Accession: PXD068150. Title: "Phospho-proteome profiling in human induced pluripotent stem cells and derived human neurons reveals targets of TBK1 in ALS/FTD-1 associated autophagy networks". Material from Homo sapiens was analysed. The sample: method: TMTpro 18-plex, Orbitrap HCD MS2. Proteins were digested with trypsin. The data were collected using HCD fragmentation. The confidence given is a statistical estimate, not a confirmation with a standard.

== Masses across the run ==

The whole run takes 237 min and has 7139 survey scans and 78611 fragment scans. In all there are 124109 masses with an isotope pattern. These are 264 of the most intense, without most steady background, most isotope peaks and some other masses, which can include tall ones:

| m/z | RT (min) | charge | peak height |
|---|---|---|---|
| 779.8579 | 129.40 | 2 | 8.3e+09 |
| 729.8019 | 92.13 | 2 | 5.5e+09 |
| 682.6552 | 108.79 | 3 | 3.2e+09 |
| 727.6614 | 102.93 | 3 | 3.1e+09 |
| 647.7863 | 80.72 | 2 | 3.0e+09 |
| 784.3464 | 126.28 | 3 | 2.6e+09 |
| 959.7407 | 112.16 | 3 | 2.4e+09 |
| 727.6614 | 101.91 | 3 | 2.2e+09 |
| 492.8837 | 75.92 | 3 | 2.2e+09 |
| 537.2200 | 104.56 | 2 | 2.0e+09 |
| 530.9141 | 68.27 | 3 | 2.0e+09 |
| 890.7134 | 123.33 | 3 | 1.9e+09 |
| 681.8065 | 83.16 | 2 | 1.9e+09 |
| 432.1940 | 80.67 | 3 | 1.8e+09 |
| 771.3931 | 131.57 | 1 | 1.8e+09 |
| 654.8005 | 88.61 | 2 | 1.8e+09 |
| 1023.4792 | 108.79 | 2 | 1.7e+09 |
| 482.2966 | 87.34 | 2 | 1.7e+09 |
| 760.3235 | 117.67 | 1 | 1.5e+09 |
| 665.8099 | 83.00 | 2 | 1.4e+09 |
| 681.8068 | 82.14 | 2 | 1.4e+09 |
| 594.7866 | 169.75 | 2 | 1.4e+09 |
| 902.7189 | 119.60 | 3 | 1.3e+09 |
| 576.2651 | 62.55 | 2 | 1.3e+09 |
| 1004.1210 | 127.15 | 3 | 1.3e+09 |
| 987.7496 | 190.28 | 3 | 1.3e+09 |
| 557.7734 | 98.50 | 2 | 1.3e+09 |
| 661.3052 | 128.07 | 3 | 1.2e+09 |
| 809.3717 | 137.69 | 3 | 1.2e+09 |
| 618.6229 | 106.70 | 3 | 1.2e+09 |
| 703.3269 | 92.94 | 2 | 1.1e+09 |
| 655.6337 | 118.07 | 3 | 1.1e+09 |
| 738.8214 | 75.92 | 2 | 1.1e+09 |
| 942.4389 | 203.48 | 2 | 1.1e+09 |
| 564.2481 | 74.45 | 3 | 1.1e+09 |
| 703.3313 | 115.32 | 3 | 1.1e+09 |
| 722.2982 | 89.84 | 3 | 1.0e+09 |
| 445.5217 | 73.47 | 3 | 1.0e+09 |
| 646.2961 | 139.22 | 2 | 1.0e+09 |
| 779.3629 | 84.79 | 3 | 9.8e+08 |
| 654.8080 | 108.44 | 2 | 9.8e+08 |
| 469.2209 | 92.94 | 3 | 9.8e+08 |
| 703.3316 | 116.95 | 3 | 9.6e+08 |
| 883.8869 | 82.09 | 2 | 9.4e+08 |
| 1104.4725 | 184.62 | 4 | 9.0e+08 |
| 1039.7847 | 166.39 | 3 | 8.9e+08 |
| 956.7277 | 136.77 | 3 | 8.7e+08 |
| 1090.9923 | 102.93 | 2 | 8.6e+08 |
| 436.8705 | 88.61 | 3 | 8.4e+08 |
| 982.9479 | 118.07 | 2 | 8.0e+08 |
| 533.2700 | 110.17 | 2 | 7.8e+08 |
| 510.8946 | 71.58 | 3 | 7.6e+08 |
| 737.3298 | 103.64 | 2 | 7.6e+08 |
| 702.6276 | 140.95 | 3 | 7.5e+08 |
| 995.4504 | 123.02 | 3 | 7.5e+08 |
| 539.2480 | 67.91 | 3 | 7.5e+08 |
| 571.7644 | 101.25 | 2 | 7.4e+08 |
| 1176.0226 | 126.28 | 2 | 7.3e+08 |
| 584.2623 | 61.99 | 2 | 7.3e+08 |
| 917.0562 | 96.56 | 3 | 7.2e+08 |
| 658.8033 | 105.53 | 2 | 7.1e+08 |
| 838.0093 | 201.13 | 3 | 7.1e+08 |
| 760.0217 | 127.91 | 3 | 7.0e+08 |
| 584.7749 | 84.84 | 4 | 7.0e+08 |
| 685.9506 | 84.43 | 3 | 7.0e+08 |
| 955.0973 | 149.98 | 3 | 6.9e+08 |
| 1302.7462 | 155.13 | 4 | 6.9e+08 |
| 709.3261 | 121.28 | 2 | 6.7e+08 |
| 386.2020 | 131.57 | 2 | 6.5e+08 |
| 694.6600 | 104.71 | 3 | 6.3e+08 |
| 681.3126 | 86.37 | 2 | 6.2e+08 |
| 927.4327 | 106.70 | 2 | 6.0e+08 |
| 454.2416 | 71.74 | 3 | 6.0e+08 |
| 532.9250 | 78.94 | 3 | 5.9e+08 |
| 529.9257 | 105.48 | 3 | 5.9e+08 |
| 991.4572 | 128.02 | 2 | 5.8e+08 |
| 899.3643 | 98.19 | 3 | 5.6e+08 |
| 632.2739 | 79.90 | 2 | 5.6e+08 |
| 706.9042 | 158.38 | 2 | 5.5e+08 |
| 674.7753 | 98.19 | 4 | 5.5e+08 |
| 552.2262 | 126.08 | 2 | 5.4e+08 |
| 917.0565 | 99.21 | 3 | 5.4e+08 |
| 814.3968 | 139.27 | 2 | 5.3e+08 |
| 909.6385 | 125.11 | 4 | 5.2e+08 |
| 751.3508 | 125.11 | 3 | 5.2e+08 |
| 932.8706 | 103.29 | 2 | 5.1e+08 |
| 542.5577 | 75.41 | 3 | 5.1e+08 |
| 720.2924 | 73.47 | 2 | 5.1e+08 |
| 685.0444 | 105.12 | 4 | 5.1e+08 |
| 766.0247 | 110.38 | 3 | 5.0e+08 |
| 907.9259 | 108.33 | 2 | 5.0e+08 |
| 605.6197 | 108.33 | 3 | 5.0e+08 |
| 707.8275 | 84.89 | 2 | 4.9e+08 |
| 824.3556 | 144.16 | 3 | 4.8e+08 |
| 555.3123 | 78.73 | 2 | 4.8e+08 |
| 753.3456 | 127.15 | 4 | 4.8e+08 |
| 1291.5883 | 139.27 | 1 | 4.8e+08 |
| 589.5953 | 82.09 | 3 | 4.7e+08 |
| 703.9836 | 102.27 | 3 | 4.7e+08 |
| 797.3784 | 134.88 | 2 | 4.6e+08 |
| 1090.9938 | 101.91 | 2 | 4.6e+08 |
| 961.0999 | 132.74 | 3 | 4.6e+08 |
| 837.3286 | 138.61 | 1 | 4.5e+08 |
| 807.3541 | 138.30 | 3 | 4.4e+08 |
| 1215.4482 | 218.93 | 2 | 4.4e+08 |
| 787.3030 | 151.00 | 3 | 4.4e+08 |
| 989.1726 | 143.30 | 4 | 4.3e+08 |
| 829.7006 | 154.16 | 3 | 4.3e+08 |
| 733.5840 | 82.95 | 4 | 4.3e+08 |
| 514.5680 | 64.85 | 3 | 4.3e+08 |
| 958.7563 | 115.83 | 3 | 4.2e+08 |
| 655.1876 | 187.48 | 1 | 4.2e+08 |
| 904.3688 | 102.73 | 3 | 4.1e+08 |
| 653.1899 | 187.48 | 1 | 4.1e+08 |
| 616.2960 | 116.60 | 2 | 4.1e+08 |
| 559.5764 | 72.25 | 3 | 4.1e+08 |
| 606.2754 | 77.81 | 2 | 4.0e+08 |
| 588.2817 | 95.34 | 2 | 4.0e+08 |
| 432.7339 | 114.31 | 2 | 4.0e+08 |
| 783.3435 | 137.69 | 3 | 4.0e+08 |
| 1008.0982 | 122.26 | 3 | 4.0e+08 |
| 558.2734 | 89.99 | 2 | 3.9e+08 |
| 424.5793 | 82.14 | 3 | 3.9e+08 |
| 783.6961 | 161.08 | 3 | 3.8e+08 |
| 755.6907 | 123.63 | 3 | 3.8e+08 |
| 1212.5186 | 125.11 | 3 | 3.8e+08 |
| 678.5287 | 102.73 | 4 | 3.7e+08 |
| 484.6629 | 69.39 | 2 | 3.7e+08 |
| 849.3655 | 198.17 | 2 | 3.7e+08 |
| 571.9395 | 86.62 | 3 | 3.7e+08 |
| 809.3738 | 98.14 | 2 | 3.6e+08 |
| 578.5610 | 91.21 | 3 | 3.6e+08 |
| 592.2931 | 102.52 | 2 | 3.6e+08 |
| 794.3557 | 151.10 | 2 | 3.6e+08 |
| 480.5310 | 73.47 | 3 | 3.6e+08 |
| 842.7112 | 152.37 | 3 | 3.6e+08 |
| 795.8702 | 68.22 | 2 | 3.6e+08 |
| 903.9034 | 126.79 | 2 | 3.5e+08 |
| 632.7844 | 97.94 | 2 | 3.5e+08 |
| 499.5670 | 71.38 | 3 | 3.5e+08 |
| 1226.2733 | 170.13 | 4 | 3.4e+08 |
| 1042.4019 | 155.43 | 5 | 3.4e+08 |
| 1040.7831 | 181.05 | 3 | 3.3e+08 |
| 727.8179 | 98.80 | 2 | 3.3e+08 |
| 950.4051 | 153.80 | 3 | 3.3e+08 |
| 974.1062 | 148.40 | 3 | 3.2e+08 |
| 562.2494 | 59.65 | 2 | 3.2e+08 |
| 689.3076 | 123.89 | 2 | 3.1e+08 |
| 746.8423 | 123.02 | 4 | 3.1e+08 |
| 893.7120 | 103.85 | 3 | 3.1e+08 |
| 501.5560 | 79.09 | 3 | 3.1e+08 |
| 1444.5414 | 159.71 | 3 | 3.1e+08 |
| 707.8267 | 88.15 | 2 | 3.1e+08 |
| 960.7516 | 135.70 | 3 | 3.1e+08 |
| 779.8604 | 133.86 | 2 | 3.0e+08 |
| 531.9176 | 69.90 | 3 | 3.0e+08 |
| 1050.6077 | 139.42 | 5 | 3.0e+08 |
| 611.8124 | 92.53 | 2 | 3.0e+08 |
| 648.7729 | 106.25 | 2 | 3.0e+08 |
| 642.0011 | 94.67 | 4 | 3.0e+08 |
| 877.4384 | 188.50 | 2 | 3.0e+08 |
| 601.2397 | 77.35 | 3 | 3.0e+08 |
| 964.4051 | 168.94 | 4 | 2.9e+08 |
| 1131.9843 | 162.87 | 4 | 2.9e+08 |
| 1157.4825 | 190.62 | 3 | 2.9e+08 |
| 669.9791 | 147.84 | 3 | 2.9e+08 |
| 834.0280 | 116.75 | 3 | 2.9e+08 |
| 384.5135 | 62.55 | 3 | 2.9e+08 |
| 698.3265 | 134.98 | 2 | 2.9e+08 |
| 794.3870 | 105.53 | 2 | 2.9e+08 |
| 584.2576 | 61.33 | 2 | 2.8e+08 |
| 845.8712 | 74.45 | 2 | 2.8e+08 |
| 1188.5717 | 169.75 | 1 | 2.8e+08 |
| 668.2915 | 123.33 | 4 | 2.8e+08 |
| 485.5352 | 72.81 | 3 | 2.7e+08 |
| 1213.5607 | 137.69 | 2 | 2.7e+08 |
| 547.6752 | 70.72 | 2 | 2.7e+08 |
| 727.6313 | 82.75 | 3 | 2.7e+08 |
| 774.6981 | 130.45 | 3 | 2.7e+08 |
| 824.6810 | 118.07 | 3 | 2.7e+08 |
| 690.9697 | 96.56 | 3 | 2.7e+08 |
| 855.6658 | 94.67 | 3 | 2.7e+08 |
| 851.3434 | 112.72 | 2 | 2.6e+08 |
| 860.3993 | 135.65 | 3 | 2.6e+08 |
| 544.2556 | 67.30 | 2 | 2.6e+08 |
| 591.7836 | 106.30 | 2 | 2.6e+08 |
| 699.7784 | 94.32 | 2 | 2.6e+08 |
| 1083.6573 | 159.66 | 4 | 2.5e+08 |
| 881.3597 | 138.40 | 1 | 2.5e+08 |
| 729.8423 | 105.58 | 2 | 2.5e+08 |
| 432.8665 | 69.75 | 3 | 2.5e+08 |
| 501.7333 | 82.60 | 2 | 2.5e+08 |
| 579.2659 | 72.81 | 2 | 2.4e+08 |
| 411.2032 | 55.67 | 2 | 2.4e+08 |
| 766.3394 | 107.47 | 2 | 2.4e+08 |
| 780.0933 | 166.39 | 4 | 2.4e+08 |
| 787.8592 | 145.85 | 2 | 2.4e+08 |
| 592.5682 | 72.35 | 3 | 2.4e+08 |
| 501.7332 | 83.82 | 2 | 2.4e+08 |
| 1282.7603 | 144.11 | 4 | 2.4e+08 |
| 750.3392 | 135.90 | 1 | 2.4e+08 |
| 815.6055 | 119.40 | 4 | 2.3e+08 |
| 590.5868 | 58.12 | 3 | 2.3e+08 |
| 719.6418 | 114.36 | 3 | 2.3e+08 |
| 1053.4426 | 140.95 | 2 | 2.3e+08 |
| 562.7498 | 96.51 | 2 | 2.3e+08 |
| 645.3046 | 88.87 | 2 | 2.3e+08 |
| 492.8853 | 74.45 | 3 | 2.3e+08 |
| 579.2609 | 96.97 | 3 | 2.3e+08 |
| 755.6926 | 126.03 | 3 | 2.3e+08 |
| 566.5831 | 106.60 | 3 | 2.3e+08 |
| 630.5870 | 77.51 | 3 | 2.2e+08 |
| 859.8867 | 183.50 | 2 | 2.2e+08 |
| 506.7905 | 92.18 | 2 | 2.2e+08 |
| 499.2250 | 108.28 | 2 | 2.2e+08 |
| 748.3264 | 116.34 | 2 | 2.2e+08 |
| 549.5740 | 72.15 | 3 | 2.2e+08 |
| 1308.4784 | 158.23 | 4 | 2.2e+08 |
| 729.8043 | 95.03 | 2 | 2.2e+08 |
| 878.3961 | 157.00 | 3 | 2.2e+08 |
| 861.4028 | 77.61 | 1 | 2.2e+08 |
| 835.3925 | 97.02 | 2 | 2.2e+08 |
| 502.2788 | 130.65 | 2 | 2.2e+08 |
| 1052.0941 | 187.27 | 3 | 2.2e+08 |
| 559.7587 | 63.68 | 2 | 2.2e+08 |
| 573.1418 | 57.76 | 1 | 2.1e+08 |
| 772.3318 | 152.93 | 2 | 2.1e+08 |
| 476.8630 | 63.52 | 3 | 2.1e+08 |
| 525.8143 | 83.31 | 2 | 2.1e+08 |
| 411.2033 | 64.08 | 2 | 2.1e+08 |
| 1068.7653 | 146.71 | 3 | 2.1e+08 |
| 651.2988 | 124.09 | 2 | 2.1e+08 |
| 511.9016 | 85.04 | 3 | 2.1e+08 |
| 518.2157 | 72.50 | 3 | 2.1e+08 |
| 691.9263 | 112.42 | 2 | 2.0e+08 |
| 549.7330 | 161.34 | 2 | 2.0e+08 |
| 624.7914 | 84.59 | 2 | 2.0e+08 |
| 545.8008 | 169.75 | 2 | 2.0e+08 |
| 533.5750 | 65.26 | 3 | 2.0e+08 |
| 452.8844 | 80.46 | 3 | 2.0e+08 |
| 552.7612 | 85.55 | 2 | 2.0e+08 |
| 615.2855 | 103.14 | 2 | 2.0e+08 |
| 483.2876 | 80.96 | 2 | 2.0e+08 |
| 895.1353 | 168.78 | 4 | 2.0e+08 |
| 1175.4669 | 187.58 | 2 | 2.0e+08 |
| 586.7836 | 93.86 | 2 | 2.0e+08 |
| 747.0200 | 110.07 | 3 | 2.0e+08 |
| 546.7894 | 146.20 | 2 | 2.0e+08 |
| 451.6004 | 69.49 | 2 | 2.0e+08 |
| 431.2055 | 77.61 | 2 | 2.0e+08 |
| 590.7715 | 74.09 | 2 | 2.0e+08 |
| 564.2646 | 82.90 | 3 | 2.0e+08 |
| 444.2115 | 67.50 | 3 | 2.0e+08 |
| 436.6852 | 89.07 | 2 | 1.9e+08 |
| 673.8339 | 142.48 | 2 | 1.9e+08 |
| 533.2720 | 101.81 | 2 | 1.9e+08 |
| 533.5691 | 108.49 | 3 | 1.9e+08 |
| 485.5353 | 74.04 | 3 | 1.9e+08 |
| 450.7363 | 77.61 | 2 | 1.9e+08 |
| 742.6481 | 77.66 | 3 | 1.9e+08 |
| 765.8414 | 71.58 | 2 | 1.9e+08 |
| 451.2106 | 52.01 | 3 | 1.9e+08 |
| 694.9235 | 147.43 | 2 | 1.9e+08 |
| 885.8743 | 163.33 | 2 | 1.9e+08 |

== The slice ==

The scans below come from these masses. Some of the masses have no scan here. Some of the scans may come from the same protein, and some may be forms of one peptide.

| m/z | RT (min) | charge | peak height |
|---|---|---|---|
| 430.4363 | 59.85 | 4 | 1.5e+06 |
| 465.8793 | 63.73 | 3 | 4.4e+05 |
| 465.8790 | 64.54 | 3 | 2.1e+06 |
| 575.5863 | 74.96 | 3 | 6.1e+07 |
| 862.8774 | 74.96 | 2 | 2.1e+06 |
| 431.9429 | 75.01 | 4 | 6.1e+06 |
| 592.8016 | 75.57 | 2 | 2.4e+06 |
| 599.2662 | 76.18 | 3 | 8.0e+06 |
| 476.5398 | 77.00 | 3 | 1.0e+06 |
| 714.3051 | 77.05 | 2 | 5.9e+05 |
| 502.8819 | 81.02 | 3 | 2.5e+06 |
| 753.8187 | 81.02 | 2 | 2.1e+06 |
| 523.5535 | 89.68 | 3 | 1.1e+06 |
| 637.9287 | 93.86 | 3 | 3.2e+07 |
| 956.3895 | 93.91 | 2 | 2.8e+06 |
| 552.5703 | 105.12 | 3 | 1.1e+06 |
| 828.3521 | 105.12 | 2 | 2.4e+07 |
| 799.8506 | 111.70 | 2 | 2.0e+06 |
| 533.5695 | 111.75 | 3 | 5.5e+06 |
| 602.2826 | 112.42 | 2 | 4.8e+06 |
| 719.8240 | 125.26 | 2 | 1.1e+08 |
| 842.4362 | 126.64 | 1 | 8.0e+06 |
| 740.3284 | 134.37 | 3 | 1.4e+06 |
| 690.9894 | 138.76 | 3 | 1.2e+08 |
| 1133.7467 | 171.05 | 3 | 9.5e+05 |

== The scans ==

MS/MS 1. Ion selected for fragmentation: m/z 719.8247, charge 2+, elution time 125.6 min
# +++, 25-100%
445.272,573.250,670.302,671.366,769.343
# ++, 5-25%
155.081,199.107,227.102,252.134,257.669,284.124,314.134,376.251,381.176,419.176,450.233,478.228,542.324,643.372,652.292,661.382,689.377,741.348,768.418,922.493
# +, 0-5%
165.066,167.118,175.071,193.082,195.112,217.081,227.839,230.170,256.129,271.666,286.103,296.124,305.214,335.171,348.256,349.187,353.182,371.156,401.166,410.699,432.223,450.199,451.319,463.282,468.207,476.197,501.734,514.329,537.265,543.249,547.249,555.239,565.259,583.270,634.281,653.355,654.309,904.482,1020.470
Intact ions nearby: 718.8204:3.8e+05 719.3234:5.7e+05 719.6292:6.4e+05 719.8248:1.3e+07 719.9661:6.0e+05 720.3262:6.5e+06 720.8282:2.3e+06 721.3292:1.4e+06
Annotation: 155.08 [internal PG], 167.12 [internal PP-28], 175.07 [y_2-18], 193.08 [y_2], 195.11 [internal PP], 199.11 [internal PE-28], 217.08 [internal ES], 227.10 [internal PE], 252.13 [internal PPG], 284.12 [internal GPE], 296.12 [internal PES-18], 305.21 [cleaved tag], 314.13 [internal PES], 348.26 [a_1], 349.19 [internal PPGP], 371.16 [internal GPES], 376.25 [b_1], 381.18 [internal EPPG], 401.17 [y_4-18], 419.18 [y_4], 445.27 [b_2-98], 468.21 [internal PGPES], 476.20 [y_5], 478.23 [internal PEPPG], 542.32 [b_3-98], 543.25 [b_2], 555.24 [y_6-18], 565.26 [internal PPGPES], 573.25 [y_6], 652.29 [y_7-18], 670.30 [y_7], 671.37 [b_4-98], 741.35 [a_4], 768.42 [b_5-98], 769.34 [b_4], 922.49 [b_7-98], 1020.47 [b_7]
Peptide: [TMTpro]-AS[Phospho]PEPPGPESS 99%
Source protein: 182 kDa tankyrase-1-binding protein (TNKS1BP1, Q9C0C2)

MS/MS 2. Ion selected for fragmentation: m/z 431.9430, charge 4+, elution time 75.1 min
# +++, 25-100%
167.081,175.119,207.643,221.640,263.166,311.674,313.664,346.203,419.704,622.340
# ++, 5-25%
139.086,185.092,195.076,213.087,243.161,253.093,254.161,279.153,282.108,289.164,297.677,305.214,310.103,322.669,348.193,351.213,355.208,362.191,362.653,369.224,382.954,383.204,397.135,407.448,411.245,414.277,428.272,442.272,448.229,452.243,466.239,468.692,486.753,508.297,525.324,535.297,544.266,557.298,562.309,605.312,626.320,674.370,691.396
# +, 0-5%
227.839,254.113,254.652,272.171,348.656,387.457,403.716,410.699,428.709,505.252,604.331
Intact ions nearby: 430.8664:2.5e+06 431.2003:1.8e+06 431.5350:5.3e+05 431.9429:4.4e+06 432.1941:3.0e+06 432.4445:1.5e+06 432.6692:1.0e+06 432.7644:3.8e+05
Annotation: 175.12 [y_1], 185.09 [internal PD-28], 213.09 [internal PD], 221.64 [b_1(2+)], 254.16 [internal PR], 254.65 [y_4-17(2+)], 263.17 [y_4(2+)], 279.15 [b_2(2+)], 297.68 [y_5-98(2+)], 305.21 [cleaved tag], 313.66 [b_3-98(2+)], 346.20 [y_6-98(2+)], 351.21 [internal PPR], 362.19 [b_4-98(2+)], 362.65 [b_3(2+)], 403.72 [y_7-98(2+)], 407.45 [p-98(4+)], 411.25 [y_3-17], 414.28 [a_1], 419.70 [b_5-98(2+)], 428.27 [y_3], 442.27 [b_1], 452.24 [y_8-98(2+)], 468.69 [b_5(2+)], 508.30 [y_4-17], 525.32 [y_4], 557.30 [b_2], 626.32 [b_3-98], 691.40 [y_6-98]
Peptide: [TMTpro]-HDS[Phospho]PDPS[Phospho]PPRR 99%
Source protein: BUD13 homolog (BUD13, Q9BRD0)

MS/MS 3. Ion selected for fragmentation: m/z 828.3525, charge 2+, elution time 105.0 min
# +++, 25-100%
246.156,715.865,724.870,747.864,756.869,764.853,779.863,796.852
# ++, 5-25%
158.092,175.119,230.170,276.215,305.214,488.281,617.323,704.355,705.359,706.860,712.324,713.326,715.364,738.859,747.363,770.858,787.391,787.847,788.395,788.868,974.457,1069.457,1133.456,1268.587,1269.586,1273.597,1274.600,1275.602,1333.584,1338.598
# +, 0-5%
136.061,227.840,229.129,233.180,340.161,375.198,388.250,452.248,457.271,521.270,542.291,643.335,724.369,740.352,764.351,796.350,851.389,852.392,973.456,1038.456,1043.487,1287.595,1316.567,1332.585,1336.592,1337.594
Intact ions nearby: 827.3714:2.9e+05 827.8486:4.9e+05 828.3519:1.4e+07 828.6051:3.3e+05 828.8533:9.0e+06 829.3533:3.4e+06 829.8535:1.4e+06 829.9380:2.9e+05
Annotation: 158.09 [y_1-17], 175.12 [y_1], 229.13 [y_2-17], 246.16 [y_2], 305.21 [cleaved tag], 375.20 [y_3], 452.25 [b_1], 488.28 [y_4], 521.27 [b_2-98], 617.32 [y_5], 704.36 [y_6], 787.39 [y_7-64], 796.35 [p-64(2+)], 851.39 [y_7], 973.46 [y_9-64]
Peptide: [TMTpro]-M[Oxidation]S[Phospho]ADM[Oxidation]SEIEAR 90%
Source protein: Mitogen-activated protein kinase kinase kinase 7 (MAP3K7, O43318)

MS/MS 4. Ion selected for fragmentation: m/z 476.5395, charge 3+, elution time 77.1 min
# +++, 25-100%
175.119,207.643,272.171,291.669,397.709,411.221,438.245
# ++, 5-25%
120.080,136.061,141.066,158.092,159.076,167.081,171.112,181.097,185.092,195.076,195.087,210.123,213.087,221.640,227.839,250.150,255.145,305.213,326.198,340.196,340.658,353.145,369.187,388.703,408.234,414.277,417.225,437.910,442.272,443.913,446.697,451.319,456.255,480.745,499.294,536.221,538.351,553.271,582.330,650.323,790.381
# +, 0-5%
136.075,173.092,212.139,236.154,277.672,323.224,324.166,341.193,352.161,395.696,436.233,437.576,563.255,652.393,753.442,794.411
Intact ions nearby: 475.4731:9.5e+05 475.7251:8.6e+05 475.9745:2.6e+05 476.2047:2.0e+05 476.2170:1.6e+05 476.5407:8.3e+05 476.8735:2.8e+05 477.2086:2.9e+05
Annotation: 158.09 [y_1-17], 175.12 [y_1], 185.09 [internal PD-28], 213.09 [internal PD], 221.64 [b_1(2+)], 250.15 [b_2(2+)], 255.15 [y_2-17], 272.17 [y_2], 291.67 [b_3-98(2+)], 305.21 [cleaved tag], 340.20 [b_4-98(2+)], 340.66 [b_3(2+)], 341.19 [y_3-98], 397.71 [b_5-98(2+)], 414.28 [a_1], 438.25 [y_4-98], 442.27 [b_1], 446.70 [b_5(2+)], 499.29 [b_2], 536.22 [y_4], 553.27 [y_5-98], 582.33 [b_3-98], 650.32 [y_6-98], 794.41 [b_5-98]
Peptide: [TMTpro]-HGT[Phospho]PDPS[Phospho]PR 99%
Source protein: BUD13 homolog (BUD13, Q9BRD0)

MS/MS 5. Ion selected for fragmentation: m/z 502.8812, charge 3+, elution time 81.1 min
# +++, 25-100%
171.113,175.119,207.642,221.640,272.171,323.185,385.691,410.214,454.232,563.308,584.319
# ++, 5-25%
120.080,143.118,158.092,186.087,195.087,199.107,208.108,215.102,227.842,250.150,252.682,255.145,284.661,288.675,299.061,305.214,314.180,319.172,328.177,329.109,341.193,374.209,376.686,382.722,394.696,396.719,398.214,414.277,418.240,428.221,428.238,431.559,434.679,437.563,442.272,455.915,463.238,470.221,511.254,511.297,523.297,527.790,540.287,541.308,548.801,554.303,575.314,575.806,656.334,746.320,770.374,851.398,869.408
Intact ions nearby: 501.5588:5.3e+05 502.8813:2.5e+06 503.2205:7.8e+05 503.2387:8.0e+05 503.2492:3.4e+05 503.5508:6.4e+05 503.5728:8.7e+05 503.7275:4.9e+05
Annotation: 158.09 [y_1-17], 175.12 [y_1], 221.64 [b_1(2+)], 250.15 [b_2(2+)], 255.15 [y_2-17], 272.17 [y_2], 284.66 [b_3-98(2+)], 305.21 [cleaved tag], 328.18 [b_4-98(2+)], 341.19 [y_3-98], 385.69 [b_5-98(2+)], 414.28 [a_1], 428.22 [y_4-98], 434.68 [b_5(2+)], 442.27 [b_1], 470.22 [p-98(3+)], 541.31 [y_5-98], 656.33 [y_6-98], 770.37 [b_5-98]
Peptide: [TMTpro]-HGS[Phospho]SDISS[Phospho]PR 80%; or [TMTpro]-HGSS[Phospho]DISS[Phospho]PR 15%
Source protein: BUD13 homolog (BUD13, Q9BRD0)

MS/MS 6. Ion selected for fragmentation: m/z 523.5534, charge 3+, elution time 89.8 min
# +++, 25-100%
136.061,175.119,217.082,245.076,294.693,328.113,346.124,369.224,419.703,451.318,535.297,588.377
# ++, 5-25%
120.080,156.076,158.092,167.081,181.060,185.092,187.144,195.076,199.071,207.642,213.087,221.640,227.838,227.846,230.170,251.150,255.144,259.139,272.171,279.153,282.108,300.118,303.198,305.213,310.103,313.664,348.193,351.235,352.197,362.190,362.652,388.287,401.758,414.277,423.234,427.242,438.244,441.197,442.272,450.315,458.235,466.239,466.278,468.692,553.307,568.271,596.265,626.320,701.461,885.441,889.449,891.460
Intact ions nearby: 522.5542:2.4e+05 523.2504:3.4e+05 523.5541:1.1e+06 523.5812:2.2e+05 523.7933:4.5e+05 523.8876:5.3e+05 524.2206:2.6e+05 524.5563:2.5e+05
Compared with scan 2, this peptide measures about 156.10 Da lighter. Recurring here: scan 2's b_1, b_1(2+), b_2(2+), b_3(2+), b_5(2+) and y_1. Shifted by that mass: scan 2's y_3 to 272.17 (y_2 here), y_4 to 369.22 (y_3 here).
Annotation: 158.09 [y_1-17], 175.12 [y_1], 221.64 [b_1(2+)], 255.14 [y_2-17], 272.17 [y_2], 279.15 [b_2(2+)], 305.21 [cleaved tag], 313.66 [b_3-98(2+)], 352.20 [y_3-17], 362.19 [b_4-98(2+)], 362.65 [b_3(2+)], 369.22 [y_3], 414.28 [a_1], 419.70 [b_5-98(2+)], 438.24 [y_4-98], 442.27 [b_1], 468.69 [b_5(2+)], 535.30 [y_5-98], 626.32 [b_3-98]
Peptide: [TMTpro]-HDS[Phospho]PDPS[Phospho]PPR 99%
Source protein: BUD13 homolog (BUD13, Q9BRD0)

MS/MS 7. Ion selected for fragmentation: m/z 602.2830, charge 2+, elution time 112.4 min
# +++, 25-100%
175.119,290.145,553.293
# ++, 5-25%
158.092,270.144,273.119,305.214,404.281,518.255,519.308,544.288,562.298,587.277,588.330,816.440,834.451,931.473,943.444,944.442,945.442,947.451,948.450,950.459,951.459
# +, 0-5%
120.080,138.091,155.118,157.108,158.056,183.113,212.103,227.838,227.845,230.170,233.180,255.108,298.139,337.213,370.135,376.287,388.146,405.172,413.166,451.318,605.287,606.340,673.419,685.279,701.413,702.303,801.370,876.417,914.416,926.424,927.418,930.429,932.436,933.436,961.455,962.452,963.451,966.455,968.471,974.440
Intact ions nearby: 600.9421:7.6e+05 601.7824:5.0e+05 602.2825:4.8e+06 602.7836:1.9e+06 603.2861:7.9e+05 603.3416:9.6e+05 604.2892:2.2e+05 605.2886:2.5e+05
Annotation: 157.11 [y_1-18], 158.09 [y_1-17], 175.12 [y_1], 273.12 [y_2-17], 290.15 [y_2], 305.21 [cleaved tag], 376.29 [a_1], 388.15 [y_3-17], 404.28 [b_1], 405.17 [y_3], 518.26 [y_4], 519.31 [b_2], 553.29 [p-98(2+)], 587.28 [y_5-98], 588.33 [b_3-98], 701.41 [b_4-98], 702.30 [y_6-98], 816.44 [b_5-98], 914.42 [b_5], 931.47 [b_6-98]
Peptide: [TMTpro]-VDS[Phospho]IDDR 99%
Source protein: Spectrin beta chain, non-erythrocytic 1 (SPTBN1, Q01082)

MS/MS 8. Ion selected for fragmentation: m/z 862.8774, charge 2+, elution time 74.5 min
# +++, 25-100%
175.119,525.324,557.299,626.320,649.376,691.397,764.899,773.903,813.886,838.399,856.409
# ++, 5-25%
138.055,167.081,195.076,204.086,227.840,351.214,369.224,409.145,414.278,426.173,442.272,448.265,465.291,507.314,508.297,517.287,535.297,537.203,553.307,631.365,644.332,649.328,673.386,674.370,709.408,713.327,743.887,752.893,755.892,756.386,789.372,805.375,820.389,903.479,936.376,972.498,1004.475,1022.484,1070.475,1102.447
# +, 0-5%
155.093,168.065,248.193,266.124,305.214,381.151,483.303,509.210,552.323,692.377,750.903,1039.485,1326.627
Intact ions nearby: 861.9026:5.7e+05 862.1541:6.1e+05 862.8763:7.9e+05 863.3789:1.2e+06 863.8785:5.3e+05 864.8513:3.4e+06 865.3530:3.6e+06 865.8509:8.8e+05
Same neutral mass as scan 2, at another charge. The peaks in common include scan 2's b_1, b_2, y_1 and y_4.
Annotation: 175.12 [y_1], 305.21 [cleaved tag], 351.21 [internal PPR], 414.28 [a_1], 442.27 [b_1], 507.31 [y_4-18], 508.30 [y_4-17], 525.32 [y_4], 557.30 [b_2], 626.32 [b_3-98], 691.40 [y_6-98], 789.37 [y_6], 813.89 [p-98(2+)], 838.40 [b_5-98], 903.48 [y_8-98], 936.38 [b_5], 1070.48 [y_9-98], 1102.45 [b_7-98]
Peptide: [TMTpro]-HDS[Phospho]PDPS[Phospho]PPRR 99%
Source protein: BUD13 homolog (BUD13, Q9BRD0)

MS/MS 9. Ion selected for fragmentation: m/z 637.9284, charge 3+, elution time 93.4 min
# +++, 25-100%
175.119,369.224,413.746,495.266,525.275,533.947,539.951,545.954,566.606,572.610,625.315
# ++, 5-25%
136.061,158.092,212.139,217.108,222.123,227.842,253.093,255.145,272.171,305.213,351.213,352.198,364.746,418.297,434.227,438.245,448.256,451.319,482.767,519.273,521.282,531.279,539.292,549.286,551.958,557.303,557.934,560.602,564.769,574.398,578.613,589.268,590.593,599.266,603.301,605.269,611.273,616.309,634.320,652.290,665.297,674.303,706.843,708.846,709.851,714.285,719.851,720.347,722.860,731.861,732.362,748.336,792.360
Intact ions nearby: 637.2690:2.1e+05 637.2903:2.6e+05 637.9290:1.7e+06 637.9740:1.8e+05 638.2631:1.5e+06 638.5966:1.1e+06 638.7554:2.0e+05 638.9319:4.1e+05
Annotation: 158.09 [y_1-17], 175.12 [y_1], 255.15 [y_2-17], 272.17 [y_2], 305.21 [cleaved tag], 351.21 [y_3-18], 352.20 [y_3-17], 369.22 [y_3], 413.75 [b_4(2+)], 418.30 [b_1], 438.25 [y_4-98], 448.26 [b_5-98(2+)], 539.29 [y_5-98], 574.40 [b_2], 589.27 [b_7-98(2+)], 605.27 [p-98(3+)]
Peptide: [TMTpro]-IRHDS[Phospho]S[Phospho]DTS[Phospho]PPR 90%; or [TMTpro]-IRHDS[Phospho]SDT[Phospho]S[Phospho]PPR 5%
Source protein: BUD13 homolog (BUD13, Q9BRD0)

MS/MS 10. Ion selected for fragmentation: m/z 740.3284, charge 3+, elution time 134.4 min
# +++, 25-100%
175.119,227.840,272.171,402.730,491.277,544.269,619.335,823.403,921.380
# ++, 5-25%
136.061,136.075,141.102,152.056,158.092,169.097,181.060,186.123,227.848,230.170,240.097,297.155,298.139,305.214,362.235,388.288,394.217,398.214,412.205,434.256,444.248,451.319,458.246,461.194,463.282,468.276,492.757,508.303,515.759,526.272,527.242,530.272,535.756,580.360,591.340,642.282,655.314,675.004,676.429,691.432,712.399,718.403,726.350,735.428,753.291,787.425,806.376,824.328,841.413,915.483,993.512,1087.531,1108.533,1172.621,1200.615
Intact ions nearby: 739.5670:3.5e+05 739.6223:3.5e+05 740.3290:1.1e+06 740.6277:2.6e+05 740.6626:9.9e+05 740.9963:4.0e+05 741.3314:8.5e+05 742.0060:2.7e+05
Annotation: 141.10 [internal PA-28], 158.09 [y_1-17], 169.10 [internal PA], 175.12 [y_1], 272.17 [y_2], 298.14 [internal PAE], 305.21 [cleaved tag], 362.24 [b_1], 398.21 [y_4-98], 412.21 [y_8-98(2+)], 461.19 [y_8(2+)], 463.28 [a_2], 491.28 [b_2], 526.27 [y_5-98], 591.34 [a_3], 619.34 [b_3], 655.31 [y_6-98], 718.40 [b_4], 726.35 [y_7-98], 753.29 [y_6], 787.43 [b_5-98], 823.40 [y_8-98], 824.33 [y_7], 915.48 [b_6-98], 921.38 [y_8], 993.51 [y_10-98], 1087.53 [b_8-98], 1108.53 [y_11-98], 1200.62 [b_9-98]
Peptide: [TMTpro]-GEQVS[Phospho]QN[Deamidated]GLPAEQGS[Phospho]PR 90%
Source protein: Spectrin beta chain, non-erythrocytic 1 (SPTBN1, Q01082)

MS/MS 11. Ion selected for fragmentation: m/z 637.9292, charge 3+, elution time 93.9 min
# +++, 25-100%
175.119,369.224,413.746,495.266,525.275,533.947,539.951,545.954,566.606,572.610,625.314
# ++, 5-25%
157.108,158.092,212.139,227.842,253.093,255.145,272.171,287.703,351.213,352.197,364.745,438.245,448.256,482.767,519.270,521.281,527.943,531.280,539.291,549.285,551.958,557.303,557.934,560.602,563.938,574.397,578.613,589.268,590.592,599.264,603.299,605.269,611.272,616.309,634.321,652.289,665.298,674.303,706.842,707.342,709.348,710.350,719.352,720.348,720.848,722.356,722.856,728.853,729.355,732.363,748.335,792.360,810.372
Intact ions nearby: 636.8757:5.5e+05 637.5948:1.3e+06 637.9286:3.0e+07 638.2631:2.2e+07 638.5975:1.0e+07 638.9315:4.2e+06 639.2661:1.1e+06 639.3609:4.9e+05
The same precursor as scan 9. Recurring here: that scan's b_2, b_4(2+), y_1, y_2 and y_3.
Annotation: 157.11 [y_1-18], 158.09 [y_1-17], 175.12 [y_1], 255.15 [y_2-17], 272.17 [y_2], 287.70 [b_2(2+)], 351.21 [y_3-18], 352.20 [y_3-17], 369.22 [y_3], 413.75 [b_4(2+)], 438.25 [y_4-98], 448.26 [b_5-98(2+)], 539.29 [y_5-98], 574.40 [b_2], 589.27 [b_7-98(2+)], 605.27 [p-98(3+)]
Peptide: [TMTpro]-IRHDS[Phospho]S[Phospho]DTS[Phospho]PPR 90%
Source protein: BUD13 homolog (BUD13, Q9BRD0)

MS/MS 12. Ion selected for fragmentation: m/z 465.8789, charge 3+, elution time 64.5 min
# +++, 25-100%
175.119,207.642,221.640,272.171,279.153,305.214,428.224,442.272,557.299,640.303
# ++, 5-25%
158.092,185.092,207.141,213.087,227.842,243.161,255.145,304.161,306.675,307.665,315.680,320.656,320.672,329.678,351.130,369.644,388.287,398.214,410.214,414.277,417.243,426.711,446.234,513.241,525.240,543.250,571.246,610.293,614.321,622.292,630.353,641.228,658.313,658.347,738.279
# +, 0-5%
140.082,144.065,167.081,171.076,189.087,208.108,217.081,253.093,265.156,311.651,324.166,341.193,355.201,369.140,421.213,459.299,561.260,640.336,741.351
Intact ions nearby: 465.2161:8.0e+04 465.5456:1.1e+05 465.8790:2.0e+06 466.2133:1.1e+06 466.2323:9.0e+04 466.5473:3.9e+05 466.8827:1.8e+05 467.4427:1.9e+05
Annotation: 158.09 [y_1-17], 175.12 [y_1], 185.09 [internal PD-28], 189.09 [internal DT-28], 213.09 [internal PD], 217.08 [internal DT], 221.64 [b_1(2+)], 255.15 [y_2-17], 272.17 [y_2], 279.15 [b_2(2+)], 305.21 [cleaved tag], 320.66 [y_6-98(2+)], 320.67 [b_3-18(2+)], 329.68 [b_3(2+)], 341.19 [y_3-98], 369.64 [y_6(2+)], 414.28 [a_1], 426.71 [b_5-18(2+)], 428.22 [y_4-98], 442.27 [b_1], 543.25 [y_5-98], 557.30 [b_2], 630.35 [a_3], 640.30 [y_6-98], 640.34 [b_3-18], 641.23 [y_5], 658.35 [b_3], 738.28 [y_6], 741.35 [y_7-98]
Peptide: [TMTpro]-HDTPDSS[Phospho]PR 95%
Source protein: BUD13 homolog (BUD13, Q9BRD0)

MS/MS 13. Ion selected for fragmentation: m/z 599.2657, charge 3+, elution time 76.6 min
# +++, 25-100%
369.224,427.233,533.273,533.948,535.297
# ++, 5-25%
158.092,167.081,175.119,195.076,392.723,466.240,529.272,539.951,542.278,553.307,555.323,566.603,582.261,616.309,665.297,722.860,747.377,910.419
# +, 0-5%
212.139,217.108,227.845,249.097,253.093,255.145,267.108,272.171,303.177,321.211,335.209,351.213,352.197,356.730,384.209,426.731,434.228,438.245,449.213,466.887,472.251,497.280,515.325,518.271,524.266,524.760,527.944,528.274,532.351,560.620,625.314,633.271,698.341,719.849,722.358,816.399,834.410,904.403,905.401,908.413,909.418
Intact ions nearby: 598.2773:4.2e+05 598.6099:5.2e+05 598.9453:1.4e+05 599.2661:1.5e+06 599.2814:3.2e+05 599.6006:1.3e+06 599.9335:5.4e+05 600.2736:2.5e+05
Against scan 6, the neutral mass is about 227.14 Da heavier. The peaks in common include scan 6's y_1, y_2 and y_3. Shifted by that mass, divided by the ion's charge: scan 6's b_1(2+) to 335.21 (b_3(2+) here), b_2(2+) to 392.72 (b_4(2+) here), b_5(2+) to 582.26 (b_7(2+) here).
Annotation: 158.09 [y_1-17], 175.12 [y_1], 253.09 [internal HD], 255.15 [y_2-17], 272.17 [y_2], 335.21 [b_3(2+)], 351.21 [y_3-18], 352.20 [y_3-17], 369.22 [y_3], 384.21 [b_4-17(2+)], 392.72 [b_4(2+)], 427.23 [b_5-98(2+)], 438.25 [y_4-98], 515.33 [b_2-17], 532.35 [b_2], 533.27 [b_7-98(2+)], 535.30 [y_5-98], 566.60 [p-98(3+)], 582.26 [b_7(2+)], 633.27 [y_5], 665.30 [b_9-98(2+)], 747.38 [y_7-98]
Peptide: [TMTpro]-ARHDS[Phospho]PDPS[Phospho]PPR 99%
Source protein: BUD13 homolog (BUD13, Q9BRD0)

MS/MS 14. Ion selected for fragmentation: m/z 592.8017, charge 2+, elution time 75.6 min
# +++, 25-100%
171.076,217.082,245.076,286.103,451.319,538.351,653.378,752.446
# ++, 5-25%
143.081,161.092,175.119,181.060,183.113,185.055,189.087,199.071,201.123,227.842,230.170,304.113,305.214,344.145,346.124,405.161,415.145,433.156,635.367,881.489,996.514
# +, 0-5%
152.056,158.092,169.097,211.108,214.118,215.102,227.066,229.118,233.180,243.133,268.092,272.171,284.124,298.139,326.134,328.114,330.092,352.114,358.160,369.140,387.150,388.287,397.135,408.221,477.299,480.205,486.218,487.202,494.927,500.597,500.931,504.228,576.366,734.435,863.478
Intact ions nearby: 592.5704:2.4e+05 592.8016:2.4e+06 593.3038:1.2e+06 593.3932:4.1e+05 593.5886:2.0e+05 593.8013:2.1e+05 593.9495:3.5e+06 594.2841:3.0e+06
Annotation: 161.09 [a_2], 171.08 [b_2-18], 189.09 [b_2], 199.07 [internal TD-18], 201.12 [internal EV-28], 211.11 [internal EV-18], 215.10 [internal VD], 217.08 [internal TD], 227.07 [internal DE-18], 229.12 [internal EV], 245.08 [internal DE], 286.10 [b_3-18], 304.11 [b_3], 305.21 [cleaved tag], 326.13 [internal DEV-18], 328.11 [internal TDE-18], 344.15 [internal DEV], 346.12 [internal TDE], 405.16 [a_4], 415.15 [b_4-18], 433.16 [b_4], 451.32 [y_1], 538.35 [y_2], 635.37 [y_3-18], 653.38 [y_3], 734.44 [y_4-18], 752.45 [y_4], 863.48 [y_5-18], 881.49 [y_5], 996.51 [y_6]
Peptide: STDEVDSK[TMTpro] 99%
Source protein: Spectrin beta chain, non-erythrocytic 1 (SPTBN1, Q01082)

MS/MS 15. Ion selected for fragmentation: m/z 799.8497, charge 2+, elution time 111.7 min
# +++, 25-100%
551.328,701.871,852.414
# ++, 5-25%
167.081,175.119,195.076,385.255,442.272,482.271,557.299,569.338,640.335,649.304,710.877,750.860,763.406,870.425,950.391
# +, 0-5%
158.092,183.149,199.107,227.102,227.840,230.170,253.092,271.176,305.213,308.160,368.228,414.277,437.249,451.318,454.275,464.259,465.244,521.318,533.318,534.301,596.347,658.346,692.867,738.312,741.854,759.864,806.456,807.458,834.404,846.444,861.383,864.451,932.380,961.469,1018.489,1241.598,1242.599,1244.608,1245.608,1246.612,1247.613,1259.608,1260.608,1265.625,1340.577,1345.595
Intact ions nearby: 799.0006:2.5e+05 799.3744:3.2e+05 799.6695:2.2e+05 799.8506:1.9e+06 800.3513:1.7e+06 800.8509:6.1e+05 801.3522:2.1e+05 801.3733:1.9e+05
Annotation: 158.09 [y_1-17], 175.12 [y_1], 271.18 [y_2-17], 305.21 [cleaved tag], 368.23 [y_3-17], 385.26 [y_3], 414.28 [a_1], 442.27 [b_1], 454.28 [y_4-98], 551.33 [y_5-98], 557.30 [b_2], 640.34 [b_3-98], 649.30 [y_5], 738.31 [b_3], 750.86 [p-98(2+)], 763.41 [y_7-98], 852.41 [b_5-98], 861.38 [y_7], 932.38 [b_5-18], 950.39 [b_5]
Peptide: [TMTpro]-HDT[Phospho]PDPS[Phospho]PLR 99%
Source protein: BUD13 homolog (BUD13, Q9BRD0)

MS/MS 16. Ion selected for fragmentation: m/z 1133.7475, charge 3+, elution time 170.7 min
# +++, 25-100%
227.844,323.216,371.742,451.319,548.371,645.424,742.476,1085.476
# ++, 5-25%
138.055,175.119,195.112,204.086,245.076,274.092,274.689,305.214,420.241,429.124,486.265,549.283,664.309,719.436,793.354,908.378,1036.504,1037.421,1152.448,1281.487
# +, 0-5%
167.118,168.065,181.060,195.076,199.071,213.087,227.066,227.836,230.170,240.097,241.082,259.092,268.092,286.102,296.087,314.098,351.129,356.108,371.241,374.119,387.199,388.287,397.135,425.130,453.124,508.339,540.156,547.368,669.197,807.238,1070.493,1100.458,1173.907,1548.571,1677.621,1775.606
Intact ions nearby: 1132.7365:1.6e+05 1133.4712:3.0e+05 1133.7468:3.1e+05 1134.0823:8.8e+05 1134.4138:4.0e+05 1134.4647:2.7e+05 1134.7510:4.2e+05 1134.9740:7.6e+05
Annotation: 167.12 [internal PP-28], 195.11 [internal PP], 227.07 [internal ED-18], 241.08 [internal EE-18], 245.08 [internal ED], 259.09 [internal EE], 274.69 [y_2(2+)], 305.21 [cleaved tag], 323.22 [y_3(2+)], 356.11 [internal EDE-18], 371.74 [y_4(2+)], 374.12 [internal EDE], 420.24 [b_1], 451.32 [y_1], 548.37 [y_2], 549.28 [b_2], 645.42 [y_3], 664.31 [b_3], 742.48 [y_4], 793.35 [b_4], 908.38 [b_5], 1037.42 [b_6], 1152.45 [b_7], 1281.49 [b_8], 1775.61 [b_12-98]
Peptide: [TMTpro]-DEDEDEDES[Phospho]S[Phospho]EEDS[Phospho]EDEEPPPK[TMTpro] 85%
Source protein: Heterochromatin protein 1-binding protein 3 (HP1BP3, Q5SSJ5)

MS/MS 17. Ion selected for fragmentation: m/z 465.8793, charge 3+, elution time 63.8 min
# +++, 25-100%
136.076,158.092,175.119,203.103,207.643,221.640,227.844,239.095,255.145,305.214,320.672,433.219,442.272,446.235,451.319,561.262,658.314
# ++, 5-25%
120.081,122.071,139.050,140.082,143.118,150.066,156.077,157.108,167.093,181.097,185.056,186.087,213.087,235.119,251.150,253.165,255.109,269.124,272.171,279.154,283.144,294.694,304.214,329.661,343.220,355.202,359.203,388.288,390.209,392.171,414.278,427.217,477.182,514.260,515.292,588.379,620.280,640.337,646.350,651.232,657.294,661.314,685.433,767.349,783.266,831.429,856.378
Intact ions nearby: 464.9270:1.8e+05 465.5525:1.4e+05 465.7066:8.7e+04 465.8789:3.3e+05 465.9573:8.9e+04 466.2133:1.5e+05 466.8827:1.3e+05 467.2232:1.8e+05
Same precursor as scan 12. A modification may sit on another residue here, which would move the fragments between the two sites. Recurring here: scan 12's b_1, b_1(2+), b_2(2+), y_1 and y_2.
Annotation: 157.11 [y_1-18], 158.09 [y_1-17], 175.12 [y_1], 221.64 [b_1(2+)], 255.15 [y_2-17], 272.17 [y_2], 279.15 [b_2(2+)], 305.21 [cleaved tag], 320.67 [b_3-98(2+)], 329.66 [y_6(2+)], 359.20 [y_3], 414.28 [a_1], 433.22 [p-98(3+)], 442.27 [b_1], 446.24 [y_4], 561.26 [y_5], 640.34 [b_3-98], 658.31 [y_6], 856.38 [y_8-98]
Peptide: [TMTpro]-HDT[Phospho]PDSSPR 99%
Source protein: BUD13 homolog (BUD13, Q9BRD0)

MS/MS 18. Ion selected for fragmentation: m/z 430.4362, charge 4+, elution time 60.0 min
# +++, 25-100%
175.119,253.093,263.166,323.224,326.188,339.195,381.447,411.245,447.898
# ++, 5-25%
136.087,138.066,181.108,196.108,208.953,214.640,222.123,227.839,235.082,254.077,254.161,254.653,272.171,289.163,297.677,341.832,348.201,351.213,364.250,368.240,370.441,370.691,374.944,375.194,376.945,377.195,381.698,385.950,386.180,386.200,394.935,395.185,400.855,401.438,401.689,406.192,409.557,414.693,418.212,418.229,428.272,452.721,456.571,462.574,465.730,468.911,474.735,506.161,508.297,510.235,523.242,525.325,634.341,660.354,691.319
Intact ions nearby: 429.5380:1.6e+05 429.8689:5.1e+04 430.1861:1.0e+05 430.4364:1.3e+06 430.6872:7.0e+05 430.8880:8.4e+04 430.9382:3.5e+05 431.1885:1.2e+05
Annotation: 175.12 [y_1], 214.64 [y_3(2+)], 254.65 [y_4-17(2+)], 263.17 [y_4(2+)], 297.68 [y_5-98(2+)], 348.20 [y_6-98(2+)], 351.21 [internal PPR], 411.25 [y_3-17], 414.69 [b_5-98(2+)], 428.27 [y_3], 508.30 [y_4-17], 525.33 [y_4]
Peptide: [TMTpro]-HDSS[Phospho]DTS[Phospho]PPRR 45%; or [TMTpro]-HDS[Phospho]SDTS[Phospho]PPRR 45%
Source protein: BUD13 homolog (BUD13, Q9BRD0)

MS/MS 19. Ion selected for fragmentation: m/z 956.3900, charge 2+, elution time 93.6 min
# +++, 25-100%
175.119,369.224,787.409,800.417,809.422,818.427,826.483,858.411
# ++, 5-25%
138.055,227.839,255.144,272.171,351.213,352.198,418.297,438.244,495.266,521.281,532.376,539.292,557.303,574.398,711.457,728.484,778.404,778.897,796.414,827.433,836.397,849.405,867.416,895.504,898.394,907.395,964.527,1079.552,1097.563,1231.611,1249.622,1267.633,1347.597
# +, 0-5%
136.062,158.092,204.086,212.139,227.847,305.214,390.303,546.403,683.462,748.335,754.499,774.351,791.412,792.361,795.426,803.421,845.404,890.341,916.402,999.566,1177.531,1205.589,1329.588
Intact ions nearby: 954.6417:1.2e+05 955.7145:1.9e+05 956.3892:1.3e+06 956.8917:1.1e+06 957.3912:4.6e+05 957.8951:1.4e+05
Same neutral mass as scan 11, at another charge and at about the same time. Shared peaks include that scan's b_2, y_1, y_2 and y_3.
Annotation: 158.09 [y_1-17], 175.12 [y_1], 255.14 [y_2-17], 272.17 [y_2], 305.21 [cleaved tag], 351.21 [y_3-18], 352.20 [y_3-17], 369.22 [y_3], 390.30 [a_1], 418.30 [b_1], 438.24 [y_4-98], 539.29 [y_5-98], 546.40 [a_2], 574.40 [b_2], 683.46 [a_3], 711.46 [b_3], 826.48 [b_4], 895.50 [b_5-98], 907.40 [p-98(2+)], 1177.53 [b_7-98]
Peptide: [TMTpro]-IRHDS[Phospho]S[Phospho]DTS[Phospho]PPR 80%; or [TMTpro]-IRHDS[Phospho]SDT[Phospho]S[Phospho]PPR 15%
Source protein: BUD13 homolog (BUD13, Q9BRD0)

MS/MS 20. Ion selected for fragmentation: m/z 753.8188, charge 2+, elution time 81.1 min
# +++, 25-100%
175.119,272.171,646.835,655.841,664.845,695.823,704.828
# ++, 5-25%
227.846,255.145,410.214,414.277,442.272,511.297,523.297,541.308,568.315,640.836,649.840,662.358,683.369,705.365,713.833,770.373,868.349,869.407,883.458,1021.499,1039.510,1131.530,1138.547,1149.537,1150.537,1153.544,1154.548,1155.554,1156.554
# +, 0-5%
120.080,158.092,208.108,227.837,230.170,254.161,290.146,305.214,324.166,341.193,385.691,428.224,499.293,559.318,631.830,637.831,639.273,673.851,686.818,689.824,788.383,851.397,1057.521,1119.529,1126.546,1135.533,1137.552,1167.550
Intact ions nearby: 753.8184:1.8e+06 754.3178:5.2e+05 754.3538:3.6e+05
Annotation: 158.09 [y_1-17], 175.12 [y_1], 254.16 [y_2-18], 255.15 [y_2-17], 272.17 [y_2], 305.21 [cleaved tag], 341.19 [y_3-98], 385.69 [b_5-98(2+)], 414.28 [a_1], 428.22 [y_4-98], 442.27 [b_1], 499.29 [b_2], 541.31 [y_5-98], 568.32 [b_3-98], 704.83 [p-98(2+)], 770.37 [b_5-98], 868.35 [b_5], 883.46 [b_6-98]
Peptide: [TMTpro]-HGS[Phospho]SDISS[Phospho]PR 85%; or [TMTpro]-HGSS[Phospho]DISS[Phospho]PR 15%
Source protein: BUD13 homolog (BUD13, Q9BRD0)

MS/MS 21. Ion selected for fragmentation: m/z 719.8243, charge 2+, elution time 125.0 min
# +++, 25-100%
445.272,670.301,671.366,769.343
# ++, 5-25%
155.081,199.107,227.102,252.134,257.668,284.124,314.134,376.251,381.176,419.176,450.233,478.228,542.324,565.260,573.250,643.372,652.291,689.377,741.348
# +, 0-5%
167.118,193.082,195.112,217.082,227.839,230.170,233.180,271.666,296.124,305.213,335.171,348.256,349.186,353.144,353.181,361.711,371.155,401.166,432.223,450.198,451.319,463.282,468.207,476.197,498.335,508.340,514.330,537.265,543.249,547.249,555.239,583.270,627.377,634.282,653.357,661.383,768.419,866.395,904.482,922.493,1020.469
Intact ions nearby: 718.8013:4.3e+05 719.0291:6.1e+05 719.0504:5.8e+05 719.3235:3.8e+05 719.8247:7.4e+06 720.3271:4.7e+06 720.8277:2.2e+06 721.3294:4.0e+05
The same precursor as scan 1. Recurring here: that scan's b_2, b_4, b_7, y_2, y_4, y_5, y_6 and y_7.
Annotation: 155.08 [internal PG], 167.12 [internal PP-28], 193.08 [y_2], 195.11 [internal PP], 199.11 [internal PE-28], 217.08 [internal ES], 227.10 [internal PE], 252.13 [internal PPG], 284.12 [internal GPE], 296.12 [internal PES-18], 305.21 [cleaved tag], 314.13 [internal PES], 348.26 [a_1], 349.19 [internal PPGP], 371.16 [internal GPES], 376.25 [b_1], 381.18 [internal EPPG], 401.17 [y_4-18], 419.18 [y_4], 445.27 [b_2-98], 468.21 [internal PGPES], 476.20 [y_5], 478.23 [internal PEPPG], 542.32 [b_3-98], 543.25 [b_2], 555.24 [y_6-18], 565.26 [internal PPGPES], 573.25 [y_6], 652.29 [y_7-18], 670.30 [y_7], 671.37 [b_4-98], 741.35 [a_4], 768.42 [b_5-98], 769.34 [b_4], 866.40 [b_5], 922.49 [b_7-98], 1020.47 [b_7]
Peptide: [TMTpro]-AS[Phospho]PEPPGPESS 99%
Source protein: 182 kDa tankyrase-1-binding protein (TNKS1BP1, Q9C0C2)

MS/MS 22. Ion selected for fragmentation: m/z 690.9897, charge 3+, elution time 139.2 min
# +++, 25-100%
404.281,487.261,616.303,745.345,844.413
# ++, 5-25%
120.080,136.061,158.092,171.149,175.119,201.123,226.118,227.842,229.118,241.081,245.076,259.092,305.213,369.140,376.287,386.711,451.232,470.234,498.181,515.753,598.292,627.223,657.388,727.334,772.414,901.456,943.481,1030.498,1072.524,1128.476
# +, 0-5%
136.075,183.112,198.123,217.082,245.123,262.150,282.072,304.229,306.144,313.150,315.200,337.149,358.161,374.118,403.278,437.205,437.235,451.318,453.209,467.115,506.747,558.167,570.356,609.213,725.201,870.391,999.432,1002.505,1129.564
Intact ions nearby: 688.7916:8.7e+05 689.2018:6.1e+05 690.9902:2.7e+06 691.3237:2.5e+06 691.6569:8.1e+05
Annotation: 158.09 [y_1-17], 175.12 [y_1], 198.12 [internal PQ-28], 201.12 [internal EV-28], 217.08 [internal DE-28], 226.12 [internal PQ], 229.12 [internal EV], 241.08 [internal EE-18], 245.08 [internal DE], 245.12 [y_2-17], 259.09 [internal EE], 262.15 [y_2], 305.21 [cleaved tag], 313.15 [internal PQS], 358.16 [internal EEV], 374.12 [internal DEE], 376.29 [a_1], 404.28 [b_1], 467.12 [internal PS[Phospho]SD], 470.23 [y_4-17], 487.26 [y_4], 570.36 [b_3-98], 598.29 [y_5-18], 616.30 [y_5], 657.39 [b_4-98], 725.20 [internal PS[Phospho]SDEE], 727.33 [y_6-18], 745.35 [y_6], 772.41 [b_5-98], 844.41 [y_7], 870.39 [b_5], 901.46 [b_6-98], 943.48 [y_8], 999.43 [b_6], 1030.50 [b_7-98], 1072.52 [y_9], 1128.48 [b_7], 1129.56 [b_8-98]
Peptide: [TMTpro]-VPS[Phospho]SDEEVVEEPQSR 65%; or [TMTpro]-VPSS[Phospho]DEEVVEEPQSR 35%
Source protein: 182 kDa tankyrase-1-binding protein (TNKS1BP1, Q9C0C2)

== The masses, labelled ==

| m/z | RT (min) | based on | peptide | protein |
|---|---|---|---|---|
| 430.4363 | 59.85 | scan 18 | [TMTpro]-HDSS[Phospho]DTS[Phospho]PPRR (site uncertain) | BUD13 |
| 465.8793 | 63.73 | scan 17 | [TMTpro]-HDT[Phospho]PDSSPR | BUD13 |
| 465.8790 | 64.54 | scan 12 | [TMTpro]-HDTPDSS[Phospho]PR | BUD13 |
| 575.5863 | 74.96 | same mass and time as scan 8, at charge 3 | [TMTpro]-HDS[Phospho]PDPS[Phospho]PPRR | BUD13 |
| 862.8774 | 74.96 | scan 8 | [TMTpro]-HDS[Phospho]PDPS[Phospho]PPRR | BUD13 |
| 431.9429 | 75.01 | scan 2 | [TMTpro]-HDS[Phospho]PDPS[Phospho]PPRR | BUD13 |
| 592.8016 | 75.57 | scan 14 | STDEVDSK[TMTpro] | SPTBN1 |
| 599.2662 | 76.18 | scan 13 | [TMTpro]-ARHDS[Phospho]PDPS[Phospho]PPR | BUD13 |
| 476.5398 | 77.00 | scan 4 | [TMTpro]-HGT[Phospho]PDPS[Phospho]PR | BUD13 |
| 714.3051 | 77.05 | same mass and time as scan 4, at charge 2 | [TMTpro]-HGT[Phospho]PDPS[Phospho]PR | BUD13 |
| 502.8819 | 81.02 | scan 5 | [TMTpro]-HGS[Phospho]SDISS[Phospho]PR (site uncertain) | BUD13 |
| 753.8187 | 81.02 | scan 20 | [TMTpro]-HGS[Phospho]SDISS[Phospho]PR (site uncertain) | BUD13 |
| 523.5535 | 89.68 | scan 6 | [TMTpro]-HDS[Phospho]PDPS[Phospho]PPR | BUD13 |
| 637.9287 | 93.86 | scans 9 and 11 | [TMTpro]-IRHDS[Phospho]S[Phospho]DTS[Phospho]PPR | BUD13 |
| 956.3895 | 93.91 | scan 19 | [TMTpro]-IRHDS[Phospho]S[Phospho]DTS[Phospho]PPR (site uncertain) | BUD13 |
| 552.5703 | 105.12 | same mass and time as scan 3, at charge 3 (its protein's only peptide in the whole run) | [TMTpro]-M[Oxidation]S[Phospho]ADM[Oxidation]SEIEAR | MAP3K7 (rests on one peptide) |
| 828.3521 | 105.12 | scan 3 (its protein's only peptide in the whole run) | [TMTpro]-M[Oxidation]S[Phospho]ADM[Oxidation]SEIEAR | MAP3K7 (rests on one peptide) |
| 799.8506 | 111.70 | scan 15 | [TMTpro]-HDT[Phospho]PDPS[Phospho]PLR | BUD13 |
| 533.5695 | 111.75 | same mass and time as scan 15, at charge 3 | [TMTpro]-HDT[Phospho]PDPS[Phospho]PLR | BUD13 |
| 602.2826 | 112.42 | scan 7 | [TMTpro]-VDS[Phospho]IDDR | SPTBN1 |
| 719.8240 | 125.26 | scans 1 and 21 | [TMTpro]-AS[Phospho]PEPPGPESS | TNKS1BP1 |
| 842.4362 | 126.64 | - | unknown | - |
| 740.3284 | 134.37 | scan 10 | [TMTpro]-GEQVS[Phospho]QN[Deamidated]GLPAEQGS[Phospho]PR | SPTBN1 |
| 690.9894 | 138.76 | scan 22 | [TMTpro]-VPS[Phospho]SDEEVVEEPQSR (site uncertain) | TNKS1BP1 |
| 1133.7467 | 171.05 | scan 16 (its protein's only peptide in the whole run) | [TMTpro]-DEDEDEDES[Phospho]S[Phospho]EEDS[Phospho]EDEEPPPK[TMTpro] | HP1BP3 (rests on one peptide) |

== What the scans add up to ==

- Scans 1, 21 and 22: 2 peptides of 182 kDa tankyrase-1-binding protein (TNKS1BP1, Q9C0C2). These scans cover residues 671-681 and 1618-1632 of its 1729 residues.
- Scans 2, 4, 5, 6, 8, 9, 11, 12, 13, 15, 17, 18, 19 and 20: 9 peptides of BUD13 homolog (BUD13, Q9BRD0). These scans cover residues 121-129, 133-141, 157-166, 180-205 and 233-242 of its 619 residues.
- Scans 7, 10 and 14: 3 peptides of Spectrin beta chain, non-erythrocytic 1 (SPTBN1, Q01082). These scans cover residues 1250-1256, 1452-1459 and 2124-2140 of its 2364 residues.